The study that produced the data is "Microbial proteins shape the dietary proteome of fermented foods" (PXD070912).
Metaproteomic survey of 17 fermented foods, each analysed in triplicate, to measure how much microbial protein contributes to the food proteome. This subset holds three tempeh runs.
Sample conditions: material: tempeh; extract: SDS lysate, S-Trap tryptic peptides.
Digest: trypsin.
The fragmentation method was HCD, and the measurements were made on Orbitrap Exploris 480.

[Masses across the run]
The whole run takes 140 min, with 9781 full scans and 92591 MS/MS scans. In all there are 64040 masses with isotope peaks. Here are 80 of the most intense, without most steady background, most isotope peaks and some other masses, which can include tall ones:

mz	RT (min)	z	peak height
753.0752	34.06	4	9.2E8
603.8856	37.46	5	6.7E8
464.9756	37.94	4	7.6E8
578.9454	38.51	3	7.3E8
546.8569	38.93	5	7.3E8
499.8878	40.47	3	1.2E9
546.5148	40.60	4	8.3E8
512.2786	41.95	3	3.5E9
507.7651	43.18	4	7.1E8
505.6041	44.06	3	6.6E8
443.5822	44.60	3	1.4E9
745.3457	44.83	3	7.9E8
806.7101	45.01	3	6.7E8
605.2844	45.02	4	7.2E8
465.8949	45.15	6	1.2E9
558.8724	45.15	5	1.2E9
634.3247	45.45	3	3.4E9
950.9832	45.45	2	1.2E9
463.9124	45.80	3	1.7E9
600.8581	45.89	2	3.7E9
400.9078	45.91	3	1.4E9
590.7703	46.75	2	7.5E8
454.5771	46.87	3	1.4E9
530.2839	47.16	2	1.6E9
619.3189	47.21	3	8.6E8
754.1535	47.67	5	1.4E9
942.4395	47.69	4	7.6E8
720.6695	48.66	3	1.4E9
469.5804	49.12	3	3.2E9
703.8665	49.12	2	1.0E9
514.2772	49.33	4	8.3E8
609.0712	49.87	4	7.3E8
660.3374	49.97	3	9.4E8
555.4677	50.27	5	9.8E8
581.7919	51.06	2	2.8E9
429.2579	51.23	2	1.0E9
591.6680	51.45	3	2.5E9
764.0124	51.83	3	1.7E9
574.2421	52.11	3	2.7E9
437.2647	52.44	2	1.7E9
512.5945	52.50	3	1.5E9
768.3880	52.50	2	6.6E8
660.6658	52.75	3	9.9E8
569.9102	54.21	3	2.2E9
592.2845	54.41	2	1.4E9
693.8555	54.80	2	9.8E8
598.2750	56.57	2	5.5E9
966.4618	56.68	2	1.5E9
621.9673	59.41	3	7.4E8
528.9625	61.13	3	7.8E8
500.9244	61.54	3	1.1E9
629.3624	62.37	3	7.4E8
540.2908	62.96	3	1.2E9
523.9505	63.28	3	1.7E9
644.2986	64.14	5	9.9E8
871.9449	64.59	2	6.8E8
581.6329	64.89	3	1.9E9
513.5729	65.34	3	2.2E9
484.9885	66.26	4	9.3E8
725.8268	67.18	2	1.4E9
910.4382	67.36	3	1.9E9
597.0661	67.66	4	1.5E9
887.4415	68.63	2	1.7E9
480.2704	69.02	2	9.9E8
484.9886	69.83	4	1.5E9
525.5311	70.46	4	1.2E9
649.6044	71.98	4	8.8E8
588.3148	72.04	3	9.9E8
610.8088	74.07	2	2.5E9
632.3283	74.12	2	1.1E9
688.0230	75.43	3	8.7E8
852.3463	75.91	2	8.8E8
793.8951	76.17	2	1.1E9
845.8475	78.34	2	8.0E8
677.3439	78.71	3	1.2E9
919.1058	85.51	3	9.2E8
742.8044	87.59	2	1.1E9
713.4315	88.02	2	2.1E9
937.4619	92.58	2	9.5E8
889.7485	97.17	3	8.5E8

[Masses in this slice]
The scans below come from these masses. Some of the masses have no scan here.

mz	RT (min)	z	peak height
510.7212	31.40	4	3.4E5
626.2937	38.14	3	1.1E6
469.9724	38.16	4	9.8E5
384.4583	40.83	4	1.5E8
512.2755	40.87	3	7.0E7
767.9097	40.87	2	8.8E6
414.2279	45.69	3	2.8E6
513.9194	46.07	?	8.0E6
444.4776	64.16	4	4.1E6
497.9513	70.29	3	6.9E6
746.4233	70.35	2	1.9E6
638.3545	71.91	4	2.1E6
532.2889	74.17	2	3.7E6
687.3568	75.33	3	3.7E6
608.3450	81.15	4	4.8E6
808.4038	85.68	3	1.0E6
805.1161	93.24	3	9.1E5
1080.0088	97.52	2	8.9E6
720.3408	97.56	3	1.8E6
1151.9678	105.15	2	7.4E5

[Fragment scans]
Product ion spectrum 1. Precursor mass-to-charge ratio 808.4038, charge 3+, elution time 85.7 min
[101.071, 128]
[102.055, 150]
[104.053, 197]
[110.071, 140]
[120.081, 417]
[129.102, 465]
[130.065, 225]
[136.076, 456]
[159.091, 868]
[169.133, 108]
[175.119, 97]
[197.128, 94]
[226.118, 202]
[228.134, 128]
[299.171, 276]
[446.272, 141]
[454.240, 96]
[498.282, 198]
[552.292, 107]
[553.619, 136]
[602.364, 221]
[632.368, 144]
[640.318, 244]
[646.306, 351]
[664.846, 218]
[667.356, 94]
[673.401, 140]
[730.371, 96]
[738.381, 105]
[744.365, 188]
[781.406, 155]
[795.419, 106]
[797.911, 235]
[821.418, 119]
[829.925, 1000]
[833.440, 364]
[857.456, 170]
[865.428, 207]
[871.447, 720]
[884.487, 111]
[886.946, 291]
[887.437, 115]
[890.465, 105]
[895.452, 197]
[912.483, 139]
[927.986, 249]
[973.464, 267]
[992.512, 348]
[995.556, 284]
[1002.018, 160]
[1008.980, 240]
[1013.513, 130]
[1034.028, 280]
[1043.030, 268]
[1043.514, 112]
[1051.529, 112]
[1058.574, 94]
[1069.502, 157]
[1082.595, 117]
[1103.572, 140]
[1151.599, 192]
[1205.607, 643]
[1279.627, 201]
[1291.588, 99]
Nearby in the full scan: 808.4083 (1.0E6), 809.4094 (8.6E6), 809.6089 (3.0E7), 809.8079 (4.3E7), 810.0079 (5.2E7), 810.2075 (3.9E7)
Assignment: AAAAGGVTTVVDMPLNC[+57.0215]YPTTVSK
Posterior probability: 60%
Peaks accounted for:
104.053: M immonium
129.102: y(1)-H2O
136.076: Y immonium
632.368: y(6)
640.318: y(11)(2+)
781.406: b(10)-H2O
795.419: y(7)
1013.513: b(12)
1069.502: y(9)
1279.627: y(11)

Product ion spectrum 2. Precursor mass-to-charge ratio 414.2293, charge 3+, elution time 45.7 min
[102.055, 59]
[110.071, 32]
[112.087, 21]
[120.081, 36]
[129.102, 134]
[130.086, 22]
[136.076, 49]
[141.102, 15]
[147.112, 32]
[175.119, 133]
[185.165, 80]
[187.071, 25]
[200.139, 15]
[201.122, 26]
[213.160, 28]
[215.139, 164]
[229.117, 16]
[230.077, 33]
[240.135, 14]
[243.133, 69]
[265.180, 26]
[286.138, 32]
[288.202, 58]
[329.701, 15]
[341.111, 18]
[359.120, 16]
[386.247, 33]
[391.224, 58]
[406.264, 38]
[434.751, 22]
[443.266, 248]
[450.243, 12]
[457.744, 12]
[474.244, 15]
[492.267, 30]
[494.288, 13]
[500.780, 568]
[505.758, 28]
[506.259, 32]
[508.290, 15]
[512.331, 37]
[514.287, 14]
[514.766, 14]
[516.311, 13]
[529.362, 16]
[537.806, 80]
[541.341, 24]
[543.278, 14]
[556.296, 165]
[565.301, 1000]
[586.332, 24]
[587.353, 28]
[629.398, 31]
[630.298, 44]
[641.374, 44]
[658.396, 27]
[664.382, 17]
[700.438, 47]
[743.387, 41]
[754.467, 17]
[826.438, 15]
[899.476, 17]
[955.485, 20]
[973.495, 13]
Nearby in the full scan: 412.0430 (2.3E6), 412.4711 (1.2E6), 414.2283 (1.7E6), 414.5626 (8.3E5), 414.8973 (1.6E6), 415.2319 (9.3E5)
Assignment: IVEGVLSHQMK
Posterior probability: 90%
Peaks accounted for:
102.055: E immonium
110.071: H immonium
129.102: y(1)-H2O
130.086: y(1)-NH3
147.112: y(1)
185.165: a(2)
213.160: b(2)
450.243: y(8)(2+)
505.758: y(9)-H2O(2+)
506.259: y(9)-NH3(2+)
514.766: y(9)(2+)
543.278: y(4)
630.298: y(5)
743.387: y(6)
899.476: y(8)

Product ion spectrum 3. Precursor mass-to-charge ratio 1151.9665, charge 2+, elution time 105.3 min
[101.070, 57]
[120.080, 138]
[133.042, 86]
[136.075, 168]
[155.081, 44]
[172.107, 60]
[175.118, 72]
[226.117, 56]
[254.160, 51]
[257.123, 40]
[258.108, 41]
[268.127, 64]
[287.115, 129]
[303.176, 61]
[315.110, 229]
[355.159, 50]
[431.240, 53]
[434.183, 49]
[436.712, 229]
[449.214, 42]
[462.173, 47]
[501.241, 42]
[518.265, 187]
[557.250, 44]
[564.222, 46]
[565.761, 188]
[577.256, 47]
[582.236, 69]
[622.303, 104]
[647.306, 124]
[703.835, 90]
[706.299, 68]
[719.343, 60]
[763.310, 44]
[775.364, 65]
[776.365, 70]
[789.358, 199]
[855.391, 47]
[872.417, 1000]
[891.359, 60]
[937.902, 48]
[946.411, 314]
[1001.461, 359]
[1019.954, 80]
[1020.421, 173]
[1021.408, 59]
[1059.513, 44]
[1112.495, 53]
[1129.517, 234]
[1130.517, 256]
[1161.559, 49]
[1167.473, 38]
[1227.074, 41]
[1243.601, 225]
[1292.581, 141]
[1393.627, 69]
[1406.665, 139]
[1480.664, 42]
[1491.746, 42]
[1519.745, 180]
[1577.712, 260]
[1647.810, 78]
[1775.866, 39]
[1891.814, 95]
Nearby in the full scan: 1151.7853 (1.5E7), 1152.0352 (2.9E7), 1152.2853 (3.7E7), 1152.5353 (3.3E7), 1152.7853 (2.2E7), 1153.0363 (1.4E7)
Assignment: unknown

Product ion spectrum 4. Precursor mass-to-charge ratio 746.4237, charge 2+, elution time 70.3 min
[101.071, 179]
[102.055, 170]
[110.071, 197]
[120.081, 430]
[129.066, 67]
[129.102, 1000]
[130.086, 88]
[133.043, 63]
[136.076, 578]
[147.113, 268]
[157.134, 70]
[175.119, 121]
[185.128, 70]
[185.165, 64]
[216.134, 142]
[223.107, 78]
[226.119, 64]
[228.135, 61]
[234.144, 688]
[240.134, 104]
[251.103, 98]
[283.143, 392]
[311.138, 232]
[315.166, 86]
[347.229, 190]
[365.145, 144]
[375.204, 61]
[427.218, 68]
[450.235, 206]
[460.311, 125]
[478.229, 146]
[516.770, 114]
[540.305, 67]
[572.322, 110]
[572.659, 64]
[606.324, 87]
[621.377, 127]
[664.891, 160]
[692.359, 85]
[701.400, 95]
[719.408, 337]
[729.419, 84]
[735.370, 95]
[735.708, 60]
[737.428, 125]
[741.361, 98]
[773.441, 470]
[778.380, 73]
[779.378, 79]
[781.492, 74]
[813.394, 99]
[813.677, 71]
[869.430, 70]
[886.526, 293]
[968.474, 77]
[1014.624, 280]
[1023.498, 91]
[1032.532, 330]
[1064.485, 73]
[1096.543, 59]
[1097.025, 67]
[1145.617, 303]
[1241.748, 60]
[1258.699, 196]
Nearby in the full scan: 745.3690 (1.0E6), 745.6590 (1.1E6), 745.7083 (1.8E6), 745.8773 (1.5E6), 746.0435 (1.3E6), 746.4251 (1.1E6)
Assignment: YSGGIKLPTDIISK
Posterior probability: 99%
Peaks accounted for:
129.102: y(1)-H2O
130.086: y(1)-NH3
136.076: Y immonium
147.113: y(1)
216.134: y(2)-H2O
223.107: a(2)
228.135: int. GGI
234.144: y(2)
251.103: b(2)
315.166: int. SGGI
347.229: y(3)
365.145: b(4)
427.218: int. LPTD
450.235: a(5)
460.311: y(4)
478.229: b(5)
516.770: b(10)(2+)
540.305: int. PTDII
606.324: b(6)
621.377: y(12)(2+)
664.891: y(13)(2+)
701.400: b(7)-H2O
719.408: b(7)
737.428: precursor-H2O(2+)
773.441: y(7)
886.526: y(8)
1014.624: y(9)
1032.532: b(10)
1145.617: b(11)
1241.748: y(12)
1258.699: b(12)

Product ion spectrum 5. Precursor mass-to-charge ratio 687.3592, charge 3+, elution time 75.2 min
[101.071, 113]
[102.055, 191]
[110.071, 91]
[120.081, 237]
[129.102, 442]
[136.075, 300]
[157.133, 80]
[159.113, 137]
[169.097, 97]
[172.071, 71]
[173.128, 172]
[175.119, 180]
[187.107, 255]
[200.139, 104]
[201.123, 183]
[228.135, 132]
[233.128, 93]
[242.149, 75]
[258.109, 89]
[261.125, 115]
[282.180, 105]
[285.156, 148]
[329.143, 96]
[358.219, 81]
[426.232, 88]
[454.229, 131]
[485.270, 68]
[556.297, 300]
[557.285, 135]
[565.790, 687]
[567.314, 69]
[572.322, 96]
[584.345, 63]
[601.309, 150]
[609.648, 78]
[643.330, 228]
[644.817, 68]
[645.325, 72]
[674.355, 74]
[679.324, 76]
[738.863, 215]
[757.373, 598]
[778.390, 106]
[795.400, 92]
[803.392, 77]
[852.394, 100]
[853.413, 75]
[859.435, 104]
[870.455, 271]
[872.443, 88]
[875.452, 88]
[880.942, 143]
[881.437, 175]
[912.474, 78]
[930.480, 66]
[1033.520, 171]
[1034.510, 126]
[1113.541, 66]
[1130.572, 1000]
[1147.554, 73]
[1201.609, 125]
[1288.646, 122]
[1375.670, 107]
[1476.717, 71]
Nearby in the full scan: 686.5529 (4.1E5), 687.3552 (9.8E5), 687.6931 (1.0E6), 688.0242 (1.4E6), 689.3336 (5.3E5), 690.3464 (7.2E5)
Assignment: VSIGNLTSSAPYINSPHFR
Posterior probability: 99%
Peaks accounted for:
110.071: H immonium
120.081: F immonium
136.075: Y immonium
159.113: a(2)
169.097: b(2)-H2O
172.071: int. GN
173.128: int. SI-CO
175.119: y(1)
187.107: b(2)
200.139: int. NL-CO
201.123: int. SI
228.135: int. NL
233.128: int. PY-CO
261.125: int. PY
282.180: b(3)-H2O
285.156: int. IGN
454.229: b(5)-NH3
556.297: y(4)
565.790: y(9)(2+)
567.314: b(6)-NH3
584.345: b(6)
601.309: y(10)(2+)
643.330: y(5)
644.817: y(11)(2+)
738.863: y(13)(2+)
757.373: y(6)
795.400: y(14)(2+)
870.455: y(7)
880.942: y(16)(2+)
881.437: y(16)(2+) 13C
912.474: b(10)-H2O
930.480: b(10)
1033.520: y(8)
1113.541: y(9)-NH3
1130.572: y(9)
1201.609: y(10)
1288.646: y(11)
1375.670: y(12)
1476.717: y(13)

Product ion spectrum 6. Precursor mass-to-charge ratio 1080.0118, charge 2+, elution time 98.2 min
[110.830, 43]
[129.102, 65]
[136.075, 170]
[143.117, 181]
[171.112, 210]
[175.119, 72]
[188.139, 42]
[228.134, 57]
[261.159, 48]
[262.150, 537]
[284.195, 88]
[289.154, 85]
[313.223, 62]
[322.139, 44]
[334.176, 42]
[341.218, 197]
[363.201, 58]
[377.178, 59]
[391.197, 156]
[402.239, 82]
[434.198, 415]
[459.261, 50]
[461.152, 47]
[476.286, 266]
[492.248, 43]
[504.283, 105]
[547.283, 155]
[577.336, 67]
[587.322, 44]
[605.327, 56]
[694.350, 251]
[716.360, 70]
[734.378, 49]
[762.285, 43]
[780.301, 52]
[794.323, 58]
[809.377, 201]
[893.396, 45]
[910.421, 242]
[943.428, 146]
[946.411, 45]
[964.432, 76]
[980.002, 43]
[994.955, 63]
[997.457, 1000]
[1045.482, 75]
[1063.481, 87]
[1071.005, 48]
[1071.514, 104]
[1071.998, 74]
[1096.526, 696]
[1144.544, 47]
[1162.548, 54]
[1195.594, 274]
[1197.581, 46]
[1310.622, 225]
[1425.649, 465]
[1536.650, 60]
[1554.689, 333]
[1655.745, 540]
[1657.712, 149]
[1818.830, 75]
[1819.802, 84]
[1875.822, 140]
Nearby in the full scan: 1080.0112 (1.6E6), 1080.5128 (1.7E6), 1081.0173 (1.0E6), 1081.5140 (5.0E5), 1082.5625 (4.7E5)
Assignment: GILGYTEDDVVSTDFIGDSR
Posterior probability: 99%
Peaks accounted for:
136.075: Y immonium
143.117: a(2)
171.112: b(2)
175.119: y(1)
261.159: int. FI
262.150: y(2)
284.195: b(3)
313.223: a(4)
322.139: int. GYT
334.176: int. LGY
341.218: b(4)
377.178: y(3)
434.198: y(4)
461.152: int. TEDD
476.286: a(5)
504.283: b(5)
547.283: y(5)
577.336: a(6)
587.322: b(6)-H2O
605.327: b(6)
694.350: y(6)
716.360: b(7)-H2O
809.377: y(7)
893.396: y(8)-NH3
910.421: y(8)
946.411: b(9)-H2O
964.432: b(9)
994.955: y(18)(2+)
997.457: y(9)
1045.482: b(10)-H2O
1071.005: precursor-H2O(2+)
1071.514: precursor-H2O(2+) 13C
1096.526: y(10)
1144.544: b(11)-H2O
1195.594: y(11)
1310.622: y(12)
1425.649: y(13)
1554.689: y(14)
1655.745: y(15)
1875.822: y(17)

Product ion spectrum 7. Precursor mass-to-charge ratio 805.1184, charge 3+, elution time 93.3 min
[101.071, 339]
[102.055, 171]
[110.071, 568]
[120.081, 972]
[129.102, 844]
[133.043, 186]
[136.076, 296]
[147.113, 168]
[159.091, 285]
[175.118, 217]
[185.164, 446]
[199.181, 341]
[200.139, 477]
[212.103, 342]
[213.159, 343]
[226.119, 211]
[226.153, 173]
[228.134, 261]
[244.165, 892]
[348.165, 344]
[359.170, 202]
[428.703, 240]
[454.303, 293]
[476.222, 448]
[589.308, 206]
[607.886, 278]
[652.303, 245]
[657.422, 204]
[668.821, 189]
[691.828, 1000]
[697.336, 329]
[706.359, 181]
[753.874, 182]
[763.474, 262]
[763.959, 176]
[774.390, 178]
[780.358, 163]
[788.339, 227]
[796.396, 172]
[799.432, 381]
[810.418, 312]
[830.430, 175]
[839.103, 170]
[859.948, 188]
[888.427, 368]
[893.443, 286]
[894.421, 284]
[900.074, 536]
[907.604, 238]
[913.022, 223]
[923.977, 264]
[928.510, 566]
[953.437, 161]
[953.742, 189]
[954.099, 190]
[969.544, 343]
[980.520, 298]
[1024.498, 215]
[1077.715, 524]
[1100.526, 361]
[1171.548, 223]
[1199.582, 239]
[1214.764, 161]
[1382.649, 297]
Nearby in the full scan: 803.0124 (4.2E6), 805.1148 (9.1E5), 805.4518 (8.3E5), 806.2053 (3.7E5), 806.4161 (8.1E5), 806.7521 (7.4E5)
Assignment: [-17.0265]-QVHQLNANPDVHGILVQLPLPK
Posterior probability: 99%
Peaks accounted for:
101.071: Q immonium
110.071: H immonium
129.102: y(1)-H2O
147.113: y(1)
185.164: int. LV-CO
200.139: int. LN-CO
212.103: int. NP
213.159: int. LV
226.153: y(2)-H2O
228.134: int. LN
244.165: y(2)
348.165: b(3)
454.303: y(4)
476.222: b(4)
589.308: b(5)
607.886: y(11)(2+)
657.422: y(12)(2+)
668.821: b(12)(2+)
697.336: b(13)(2+)
753.874: b(14)(2+)
763.474: y(14)(2+)
774.390: b(7)
799.432: precursor-NH3(3+)
810.418: b(15)(2+)
859.948: b(16)(2+)
888.427: b(8)
907.604: y(8)
913.022: y(17)(2+)
923.977: b(17)(2+)
969.544: y(18)(2+)
980.520: b(18)(2+)
1077.715: y(10)
1100.526: b(10)
1199.582: b(11)
1214.764: y(11)

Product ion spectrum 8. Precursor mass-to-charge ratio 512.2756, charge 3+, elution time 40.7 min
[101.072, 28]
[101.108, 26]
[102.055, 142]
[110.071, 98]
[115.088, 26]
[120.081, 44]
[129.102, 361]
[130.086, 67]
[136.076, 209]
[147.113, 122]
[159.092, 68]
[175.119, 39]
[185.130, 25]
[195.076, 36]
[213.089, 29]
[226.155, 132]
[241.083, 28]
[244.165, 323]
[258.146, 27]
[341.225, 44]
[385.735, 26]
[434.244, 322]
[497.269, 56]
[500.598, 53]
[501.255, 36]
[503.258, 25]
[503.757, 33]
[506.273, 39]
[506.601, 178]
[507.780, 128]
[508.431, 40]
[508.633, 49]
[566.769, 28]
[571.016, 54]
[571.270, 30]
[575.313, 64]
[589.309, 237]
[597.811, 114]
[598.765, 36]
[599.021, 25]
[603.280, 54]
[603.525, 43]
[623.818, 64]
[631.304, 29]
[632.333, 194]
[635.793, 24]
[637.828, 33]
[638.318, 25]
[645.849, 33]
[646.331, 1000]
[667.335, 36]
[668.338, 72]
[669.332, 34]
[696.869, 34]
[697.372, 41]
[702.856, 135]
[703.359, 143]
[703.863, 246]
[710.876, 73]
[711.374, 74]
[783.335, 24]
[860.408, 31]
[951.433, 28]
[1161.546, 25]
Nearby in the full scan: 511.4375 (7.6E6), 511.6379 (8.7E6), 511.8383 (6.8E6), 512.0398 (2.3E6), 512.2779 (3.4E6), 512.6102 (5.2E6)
Assignment: IARPSRADFYNPK
Posterior probability: 99%
Peaks accounted for:
101.108: K immonium
120.081: F immonium
129.102: y(1)-H2O
130.086: y(1)-NH3
136.076: Y immonium
147.113: y(1)
185.130: b(2)
226.155: y(2)-H2O
244.165: y(2)
341.225: b(3)
434.244: b(8)(2+)
503.258: y(4)-H2O
506.273: precursor-H2O(3+)
506.601: precursor-NH3(3+)
507.780: b(9)(2+)
589.309: b(10)(2+)
646.331: b(11)(2+)
667.335: y(11)-NH3(2+)
668.338: y(5)
702.856: y(12)-NH3(2+)
703.359: y(12)-NH3(2+) 13C
703.863: y(12)-NH3(2+) 13C2
711.374: y(12)(2+)

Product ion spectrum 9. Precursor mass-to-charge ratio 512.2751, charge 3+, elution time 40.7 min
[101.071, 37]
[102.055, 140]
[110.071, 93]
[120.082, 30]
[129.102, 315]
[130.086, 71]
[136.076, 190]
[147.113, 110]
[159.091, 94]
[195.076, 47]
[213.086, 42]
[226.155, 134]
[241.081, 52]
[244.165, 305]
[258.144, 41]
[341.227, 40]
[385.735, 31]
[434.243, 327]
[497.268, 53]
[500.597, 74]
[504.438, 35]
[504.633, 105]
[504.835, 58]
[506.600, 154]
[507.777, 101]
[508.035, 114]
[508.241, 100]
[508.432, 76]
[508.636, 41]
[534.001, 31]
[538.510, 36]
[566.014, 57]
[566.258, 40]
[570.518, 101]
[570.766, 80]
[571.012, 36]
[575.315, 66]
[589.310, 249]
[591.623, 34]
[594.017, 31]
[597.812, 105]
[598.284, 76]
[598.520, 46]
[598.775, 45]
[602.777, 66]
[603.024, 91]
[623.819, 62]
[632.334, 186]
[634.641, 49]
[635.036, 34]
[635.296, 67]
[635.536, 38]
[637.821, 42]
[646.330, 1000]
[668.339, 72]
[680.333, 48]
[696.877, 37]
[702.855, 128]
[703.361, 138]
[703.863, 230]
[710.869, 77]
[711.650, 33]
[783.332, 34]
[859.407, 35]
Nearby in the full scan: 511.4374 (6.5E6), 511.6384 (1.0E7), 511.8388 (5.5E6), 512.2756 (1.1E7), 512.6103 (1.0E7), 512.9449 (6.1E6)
Same precursor as scan 8 and at about the same time. Shared peaks include that scan's b(3), b(8)(2+), b(9)(2+), b(10)(2+), b(11)(2+), y(1), y(2) and y(5).
Assignment: IARPSRADFYNPK
Posterior probability: 99%
Peaks accounted for:
120.082: F immonium
129.102: y(1)-H2O
130.086: y(1)-NH3
136.076: Y immonium
147.113: y(1)
226.155: y(2)-H2O
244.165: y(2)
341.227: b(3)
434.243: b(8)(2+)
506.600: precursor-NH3(3+)
507.777: b(9)(2+)
589.310: b(10)(2+)
637.821: b(11)-NH3(2+)
646.330: b(11)(2+)
668.339: y(5)
702.855: y(12)-NH3(2+)
703.361: y(12)-NH3(2+) 13C
703.863: y(12)-NH3(2+) 13C2

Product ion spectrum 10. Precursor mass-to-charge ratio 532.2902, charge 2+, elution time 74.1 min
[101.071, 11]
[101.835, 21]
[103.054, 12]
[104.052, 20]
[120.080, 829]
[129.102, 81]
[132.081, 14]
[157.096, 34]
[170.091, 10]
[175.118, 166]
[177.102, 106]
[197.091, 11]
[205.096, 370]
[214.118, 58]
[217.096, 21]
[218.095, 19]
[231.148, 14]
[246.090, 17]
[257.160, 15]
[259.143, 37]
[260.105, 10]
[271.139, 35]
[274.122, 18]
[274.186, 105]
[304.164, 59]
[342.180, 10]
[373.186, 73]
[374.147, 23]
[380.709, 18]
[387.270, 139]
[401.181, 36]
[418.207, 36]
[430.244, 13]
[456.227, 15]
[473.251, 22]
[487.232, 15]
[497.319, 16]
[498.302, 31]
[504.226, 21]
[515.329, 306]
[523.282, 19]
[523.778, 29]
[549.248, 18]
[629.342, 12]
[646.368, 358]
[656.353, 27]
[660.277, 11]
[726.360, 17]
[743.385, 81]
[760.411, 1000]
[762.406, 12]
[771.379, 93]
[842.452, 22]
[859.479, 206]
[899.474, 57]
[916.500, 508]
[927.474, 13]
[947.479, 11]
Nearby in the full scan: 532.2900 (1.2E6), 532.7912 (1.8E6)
Assignment: FGVNMQIVR
Posterior probability: 99%
Peaks accounted for:
101.071: Q immonium
104.052: M immonium
120.080: F immonium
129.102: int. GV-CO
157.096: int. GV
175.118: y(1)
177.102: a(2)
205.096: b(2)
214.118: int. VN
218.095: int. NM-CO
246.090: int. NM
257.160: y(2)-NH3
260.105: int. MQ
271.139: int. GVN
274.186: y(2)
304.164: b(3)
373.186: int. MQI
374.147: int. NMQ
380.709: y(6)(2+)
387.270: y(3)
401.181: b(4)-NH3
418.207: b(4)
430.244: y(7)(2+)
487.232: int. NMQI
497.319: y(4)-H2O
498.302: y(4)-NH3
515.329: y(4)
523.282: precursor-H2O(2+)
523.778: precursor-NH3(2+)
549.248: b(5)
629.342: y(5)-NH3
646.368: y(5)
660.277: b(6)-NH3
743.385: y(6)-NH3
760.411: y(6)
842.452: y(7)-NH3
859.479: y(7)
899.474: y(8)-NH3
916.500: y(8)

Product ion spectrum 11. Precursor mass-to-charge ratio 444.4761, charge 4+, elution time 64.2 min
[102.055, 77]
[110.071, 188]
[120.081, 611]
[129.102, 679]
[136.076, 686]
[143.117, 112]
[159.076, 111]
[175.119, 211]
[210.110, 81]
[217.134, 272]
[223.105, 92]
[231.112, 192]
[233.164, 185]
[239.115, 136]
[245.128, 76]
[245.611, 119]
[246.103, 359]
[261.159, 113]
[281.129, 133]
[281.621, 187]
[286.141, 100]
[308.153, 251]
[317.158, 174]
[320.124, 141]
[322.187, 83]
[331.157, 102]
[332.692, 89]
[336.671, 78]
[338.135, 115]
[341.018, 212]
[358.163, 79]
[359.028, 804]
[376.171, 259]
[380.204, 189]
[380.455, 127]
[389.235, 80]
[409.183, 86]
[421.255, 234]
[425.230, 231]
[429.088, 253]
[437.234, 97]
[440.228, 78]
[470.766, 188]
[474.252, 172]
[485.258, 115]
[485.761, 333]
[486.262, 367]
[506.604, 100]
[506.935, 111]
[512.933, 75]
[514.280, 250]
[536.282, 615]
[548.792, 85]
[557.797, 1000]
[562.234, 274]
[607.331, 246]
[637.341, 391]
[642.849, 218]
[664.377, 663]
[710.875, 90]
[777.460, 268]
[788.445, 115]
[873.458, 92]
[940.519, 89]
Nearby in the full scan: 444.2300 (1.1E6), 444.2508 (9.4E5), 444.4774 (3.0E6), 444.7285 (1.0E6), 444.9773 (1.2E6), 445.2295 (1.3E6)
Assignment: THHN[+0.9840]AVSSYIKDVFR
Posterior probability: 98%
Peaks accounted for:
110.071: H immonium
120.081: F immonium
136.076: Y immonium
175.119: y(1)
239.115: b(2)
246.103: b(4)(2+)
281.621: b(5)(2+)
286.141: int. N[+0.9840]AV
320.124: int. SSY-H2O
322.187: y(2)
331.157: b(6)(2+)
332.692: y(5)(2+)
338.135: int. SSY
358.163: b(3)-H2O
376.171: b(3)
389.235: y(6)(2+)
409.183: b(8)-H2O(2+)
421.255: y(3)
470.766: y(7)(2+)
512.933: y(13)(3+)
514.280: y(8)(2+)
536.282: y(4)
548.792: y(9)-H2O(2+)
557.797: y(9)(2+)
562.234: b(5)
607.331: y(10)(2+)
642.849: y(11)(2+)
664.377: y(5)
777.460: y(6)
940.519: y(7)

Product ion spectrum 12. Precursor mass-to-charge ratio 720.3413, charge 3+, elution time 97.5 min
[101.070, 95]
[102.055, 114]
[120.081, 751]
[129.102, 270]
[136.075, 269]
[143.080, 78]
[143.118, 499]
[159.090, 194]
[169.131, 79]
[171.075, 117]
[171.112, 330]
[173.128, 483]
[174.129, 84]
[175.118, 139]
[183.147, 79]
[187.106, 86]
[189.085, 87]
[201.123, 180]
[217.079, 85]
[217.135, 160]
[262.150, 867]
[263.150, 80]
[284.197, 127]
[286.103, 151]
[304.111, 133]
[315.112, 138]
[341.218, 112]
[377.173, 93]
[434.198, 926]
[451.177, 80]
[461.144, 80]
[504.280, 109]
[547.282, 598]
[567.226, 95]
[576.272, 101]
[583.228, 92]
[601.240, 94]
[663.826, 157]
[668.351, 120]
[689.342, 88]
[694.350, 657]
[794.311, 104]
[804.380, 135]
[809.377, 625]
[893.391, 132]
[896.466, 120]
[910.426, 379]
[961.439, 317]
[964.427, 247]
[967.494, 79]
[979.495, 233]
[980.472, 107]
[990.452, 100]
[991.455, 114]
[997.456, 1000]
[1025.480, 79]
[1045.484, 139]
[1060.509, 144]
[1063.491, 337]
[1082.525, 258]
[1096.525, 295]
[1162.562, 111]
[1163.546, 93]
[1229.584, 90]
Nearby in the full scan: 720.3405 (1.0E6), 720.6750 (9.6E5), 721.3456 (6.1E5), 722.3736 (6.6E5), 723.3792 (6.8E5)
The same neutral mass as scan 6, at another charge. The peaks in common include that scan's y(3), y(4), y(5), y(6), y(7), y(8), y(9) and y(10).
Assignment: GILGYTEDDVVSTDFIGDSR
Posterior probability: 99%
Peaks accounted for:
102.055: E immonium
120.081: F immonium
136.075: Y immonium
143.118: a(2)
171.075: int. ST-H2O
171.112: b(2)
175.118: y(1)
187.106: int. VS
189.085: int. ST
262.150: y(2)
284.197: b(3)
286.103: int. STD-H2O
304.111: int. STD
341.218: b(4)
377.173: y(3)
434.198: y(4)
504.280: b(5)
547.282: y(5)
694.350: y(6)
809.377: y(7)
893.391: y(8)-NH3
910.426: y(8)
964.427: b(9)
997.456: y(9)
1045.484: b(10)-H2O
1063.491: b(10)
1096.525: y(10)
1162.562: b(11)

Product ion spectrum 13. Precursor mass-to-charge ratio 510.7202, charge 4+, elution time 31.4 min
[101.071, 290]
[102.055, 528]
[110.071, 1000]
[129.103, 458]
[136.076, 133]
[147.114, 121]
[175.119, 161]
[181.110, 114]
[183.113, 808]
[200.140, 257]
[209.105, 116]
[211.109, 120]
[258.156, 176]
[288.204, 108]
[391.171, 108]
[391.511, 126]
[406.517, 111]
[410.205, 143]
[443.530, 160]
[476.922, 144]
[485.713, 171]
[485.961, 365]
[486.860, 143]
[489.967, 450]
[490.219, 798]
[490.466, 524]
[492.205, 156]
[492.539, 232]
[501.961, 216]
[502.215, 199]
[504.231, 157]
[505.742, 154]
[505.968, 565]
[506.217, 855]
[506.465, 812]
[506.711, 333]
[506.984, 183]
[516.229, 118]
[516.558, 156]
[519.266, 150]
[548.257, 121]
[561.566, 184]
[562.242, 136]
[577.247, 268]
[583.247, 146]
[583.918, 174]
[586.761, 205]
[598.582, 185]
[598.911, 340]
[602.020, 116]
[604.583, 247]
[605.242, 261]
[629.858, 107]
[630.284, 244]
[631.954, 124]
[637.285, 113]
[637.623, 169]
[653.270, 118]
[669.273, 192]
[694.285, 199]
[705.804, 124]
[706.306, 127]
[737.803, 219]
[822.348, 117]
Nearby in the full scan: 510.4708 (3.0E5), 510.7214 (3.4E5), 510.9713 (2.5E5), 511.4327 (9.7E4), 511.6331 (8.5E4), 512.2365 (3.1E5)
Assignment: QVEAHHFC[+57.0215]AHQNEEM[+15.9949]R as its M+1 isotope
Posterior probability: 60%
Peaks accounted for:
101.071: a(1)
102.055: E immonium
110.071: H immonium
175.119: y(1)
200.140: a(2)
211.109: b(2)-NH3
258.156: y(2)-CH4SO
406.517: b(10)(3+)
410.205: b(4)-H2O
492.205: y(11)(3+)
492.539: y(11)(3+) 13C
505.968: precursor-H2O(4+)
506.217: precursor-NH3(4+)
506.465: precursor-NH3(4+) 13C
506.711: precursor-NH3(4+) 13C2
561.566: y(13)(3+)
604.583: y(14)(3+)
630.284: y(5)-CH4SO
669.273: y(10)(2+)
694.285: y(5)
705.804: y(11)-CH4SO(2+)
706.306: y(11)-CH4SO(2+) 13C
737.803: y(11)(2+)
822.348: y(6)

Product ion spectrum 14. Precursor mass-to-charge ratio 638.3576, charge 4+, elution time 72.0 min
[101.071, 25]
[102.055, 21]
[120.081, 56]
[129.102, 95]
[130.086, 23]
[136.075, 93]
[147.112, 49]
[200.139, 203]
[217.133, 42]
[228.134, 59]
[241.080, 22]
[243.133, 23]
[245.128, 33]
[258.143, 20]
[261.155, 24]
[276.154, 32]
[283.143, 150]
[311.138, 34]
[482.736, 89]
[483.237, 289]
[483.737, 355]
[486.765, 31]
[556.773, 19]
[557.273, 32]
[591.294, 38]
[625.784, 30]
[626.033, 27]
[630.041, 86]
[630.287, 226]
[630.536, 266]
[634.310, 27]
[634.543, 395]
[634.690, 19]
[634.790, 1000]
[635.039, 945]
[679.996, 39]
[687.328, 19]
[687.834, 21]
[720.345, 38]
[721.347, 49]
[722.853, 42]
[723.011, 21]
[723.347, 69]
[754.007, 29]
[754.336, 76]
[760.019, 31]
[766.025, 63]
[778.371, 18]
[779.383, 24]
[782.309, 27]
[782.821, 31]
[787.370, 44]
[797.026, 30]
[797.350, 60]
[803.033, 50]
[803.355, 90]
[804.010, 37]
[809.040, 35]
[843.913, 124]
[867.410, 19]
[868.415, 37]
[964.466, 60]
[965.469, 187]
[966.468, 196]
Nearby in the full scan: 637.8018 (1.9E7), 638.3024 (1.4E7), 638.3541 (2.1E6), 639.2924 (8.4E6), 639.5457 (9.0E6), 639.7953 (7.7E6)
Assignment: no peptide assigned

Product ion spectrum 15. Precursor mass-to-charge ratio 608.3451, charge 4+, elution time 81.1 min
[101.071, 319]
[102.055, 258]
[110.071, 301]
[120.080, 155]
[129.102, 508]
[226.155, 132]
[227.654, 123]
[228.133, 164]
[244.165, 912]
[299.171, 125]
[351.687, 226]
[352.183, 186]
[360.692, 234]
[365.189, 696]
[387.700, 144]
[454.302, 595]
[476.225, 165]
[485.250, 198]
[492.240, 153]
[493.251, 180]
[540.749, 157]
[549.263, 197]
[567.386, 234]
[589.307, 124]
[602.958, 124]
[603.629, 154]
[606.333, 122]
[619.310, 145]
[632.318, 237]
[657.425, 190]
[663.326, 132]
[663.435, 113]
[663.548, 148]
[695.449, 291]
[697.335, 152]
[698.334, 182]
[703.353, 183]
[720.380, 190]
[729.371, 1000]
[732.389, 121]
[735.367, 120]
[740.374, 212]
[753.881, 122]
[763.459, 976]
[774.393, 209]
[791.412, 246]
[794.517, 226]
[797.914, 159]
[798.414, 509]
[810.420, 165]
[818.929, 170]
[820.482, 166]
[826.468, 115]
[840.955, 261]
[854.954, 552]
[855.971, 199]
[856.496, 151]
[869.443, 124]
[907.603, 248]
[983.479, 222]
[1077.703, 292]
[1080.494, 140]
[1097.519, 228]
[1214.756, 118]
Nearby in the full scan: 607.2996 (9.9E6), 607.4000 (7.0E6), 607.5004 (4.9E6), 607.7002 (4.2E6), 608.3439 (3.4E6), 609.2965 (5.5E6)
Against scan 7, the neutral mass is about 17.02 Da heavier. Shared peaks include that scan's y(2), y(4), y(8), y(10), y(11), y(12)(2+) and y(14)(2+). Moved by the same mass, divided by the ion's charge: scan 7's b(3) to 365.189, b(4) to 493.251, b(5) to 606.333, b(7) to 791.412, b(15)(2+) to 818.929.
Assignment: QVHQLNANPDVHGILVQLPLPK
Posterior probability: 99%
Peaks accounted for:
101.071: a(1)
110.071: H immonium
129.102: y(1)-H2O
226.155: y(2)-H2O
227.654: y(4)(2+)
228.133: b(2)
244.165: y(2)
299.171: int. LNA
351.687: b(6)-H2O(2+)
352.183: b(6)-NH3(2+)
360.692: b(6)(2+)
365.189: b(3)
387.700: b(7)-NH3(2+)
454.302: y(4)
476.225: b(4)-NH3
493.251: b(4)
567.386: y(5)
589.307: b(5)-NH3
606.333: b(5)
657.425: y(12)(2+)
695.449: y(6)
697.335: b(13)-NH3(2+)
703.353: b(6)-NH3
720.380: b(6)
753.881: b(14)-NH3(2+)
763.459: y(14)(2+)
774.393: b(7)-NH3
791.412: b(7)
794.517: y(7)
810.420: b(15)-NH3(2+)
818.929: b(15)(2+)
820.482: y(15)(2+)
907.603: y(8)
1077.703: y(10)
1214.756: y(11)

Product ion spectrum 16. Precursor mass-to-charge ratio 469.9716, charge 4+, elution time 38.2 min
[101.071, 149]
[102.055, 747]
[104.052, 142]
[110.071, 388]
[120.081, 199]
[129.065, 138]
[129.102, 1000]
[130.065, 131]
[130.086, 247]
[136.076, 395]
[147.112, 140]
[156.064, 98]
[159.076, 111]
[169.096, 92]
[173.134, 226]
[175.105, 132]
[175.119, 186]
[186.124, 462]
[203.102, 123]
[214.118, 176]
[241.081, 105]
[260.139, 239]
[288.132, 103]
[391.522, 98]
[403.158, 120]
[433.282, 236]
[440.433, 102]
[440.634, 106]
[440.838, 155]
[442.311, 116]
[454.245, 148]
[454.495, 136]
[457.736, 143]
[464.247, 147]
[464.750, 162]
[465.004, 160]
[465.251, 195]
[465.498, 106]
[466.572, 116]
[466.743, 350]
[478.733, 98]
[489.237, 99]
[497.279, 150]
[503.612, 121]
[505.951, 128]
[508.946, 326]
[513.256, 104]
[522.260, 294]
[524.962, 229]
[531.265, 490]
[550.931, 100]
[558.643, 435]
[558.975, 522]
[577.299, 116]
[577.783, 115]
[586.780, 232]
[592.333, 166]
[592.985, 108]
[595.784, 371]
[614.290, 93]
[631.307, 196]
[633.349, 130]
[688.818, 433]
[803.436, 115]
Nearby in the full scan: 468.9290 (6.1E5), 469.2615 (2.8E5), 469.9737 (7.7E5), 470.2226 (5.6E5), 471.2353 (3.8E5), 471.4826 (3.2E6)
Assignment: NVTWDAEEEEENKKR
Posterior probability: 99%
Peaks accounted for:
102.055: E immonium
175.119: y(1)
186.124: a(2)
214.118: b(2)
403.158: int. TWD
457.736: y(7)-H2O(2+)
466.743: y(7)(2+)
522.260: y(8)-H2O(2+)
531.265: y(8)(2+)
586.780: y(9)-H2O(2+)
595.784: y(9)(2+)
631.307: y(10)(2+)
688.818: y(11)(2+)
803.436: y(6)

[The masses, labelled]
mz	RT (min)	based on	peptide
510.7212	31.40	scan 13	QVEAHHFC[+57.0215]AHQNEEM[+15.9949]R as its M+1 isotope (uncertain)
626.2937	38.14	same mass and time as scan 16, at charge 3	NVTWDAEEEEENKKR
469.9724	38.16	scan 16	NVTWDAEEEEENKKR
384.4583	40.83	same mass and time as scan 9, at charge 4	IARPSRADFYNPK
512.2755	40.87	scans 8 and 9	IARPSRADFYNPK
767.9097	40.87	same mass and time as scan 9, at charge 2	IARPSRADFYNPK
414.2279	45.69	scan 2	IVEGVLSHQMK
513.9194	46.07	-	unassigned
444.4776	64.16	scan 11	THHN[+0.9840]AVSSYIKDVFR
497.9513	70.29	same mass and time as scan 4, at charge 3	YSGGIKLPTDIISK
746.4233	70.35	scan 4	YSGGIKLPTDIISK
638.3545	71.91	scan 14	unassigned
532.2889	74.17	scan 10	FGVNMQIVR
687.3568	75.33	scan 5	VSIGNLTSSAPYINSPHFR
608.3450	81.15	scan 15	QVHQLNANPDVHGILVQLPLPK
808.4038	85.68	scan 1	AAAAGGVTTVVDMPLNC[+57.0215]YPTTVSK (uncertain)
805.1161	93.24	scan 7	[-17.0265]-QVHQLNANPDVHGILVQLPLPK
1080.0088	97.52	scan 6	GILGYTEDDVVSTDFIGDSR
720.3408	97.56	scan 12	GILGYTEDDVVSTDFIGDSR
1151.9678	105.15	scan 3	unassigned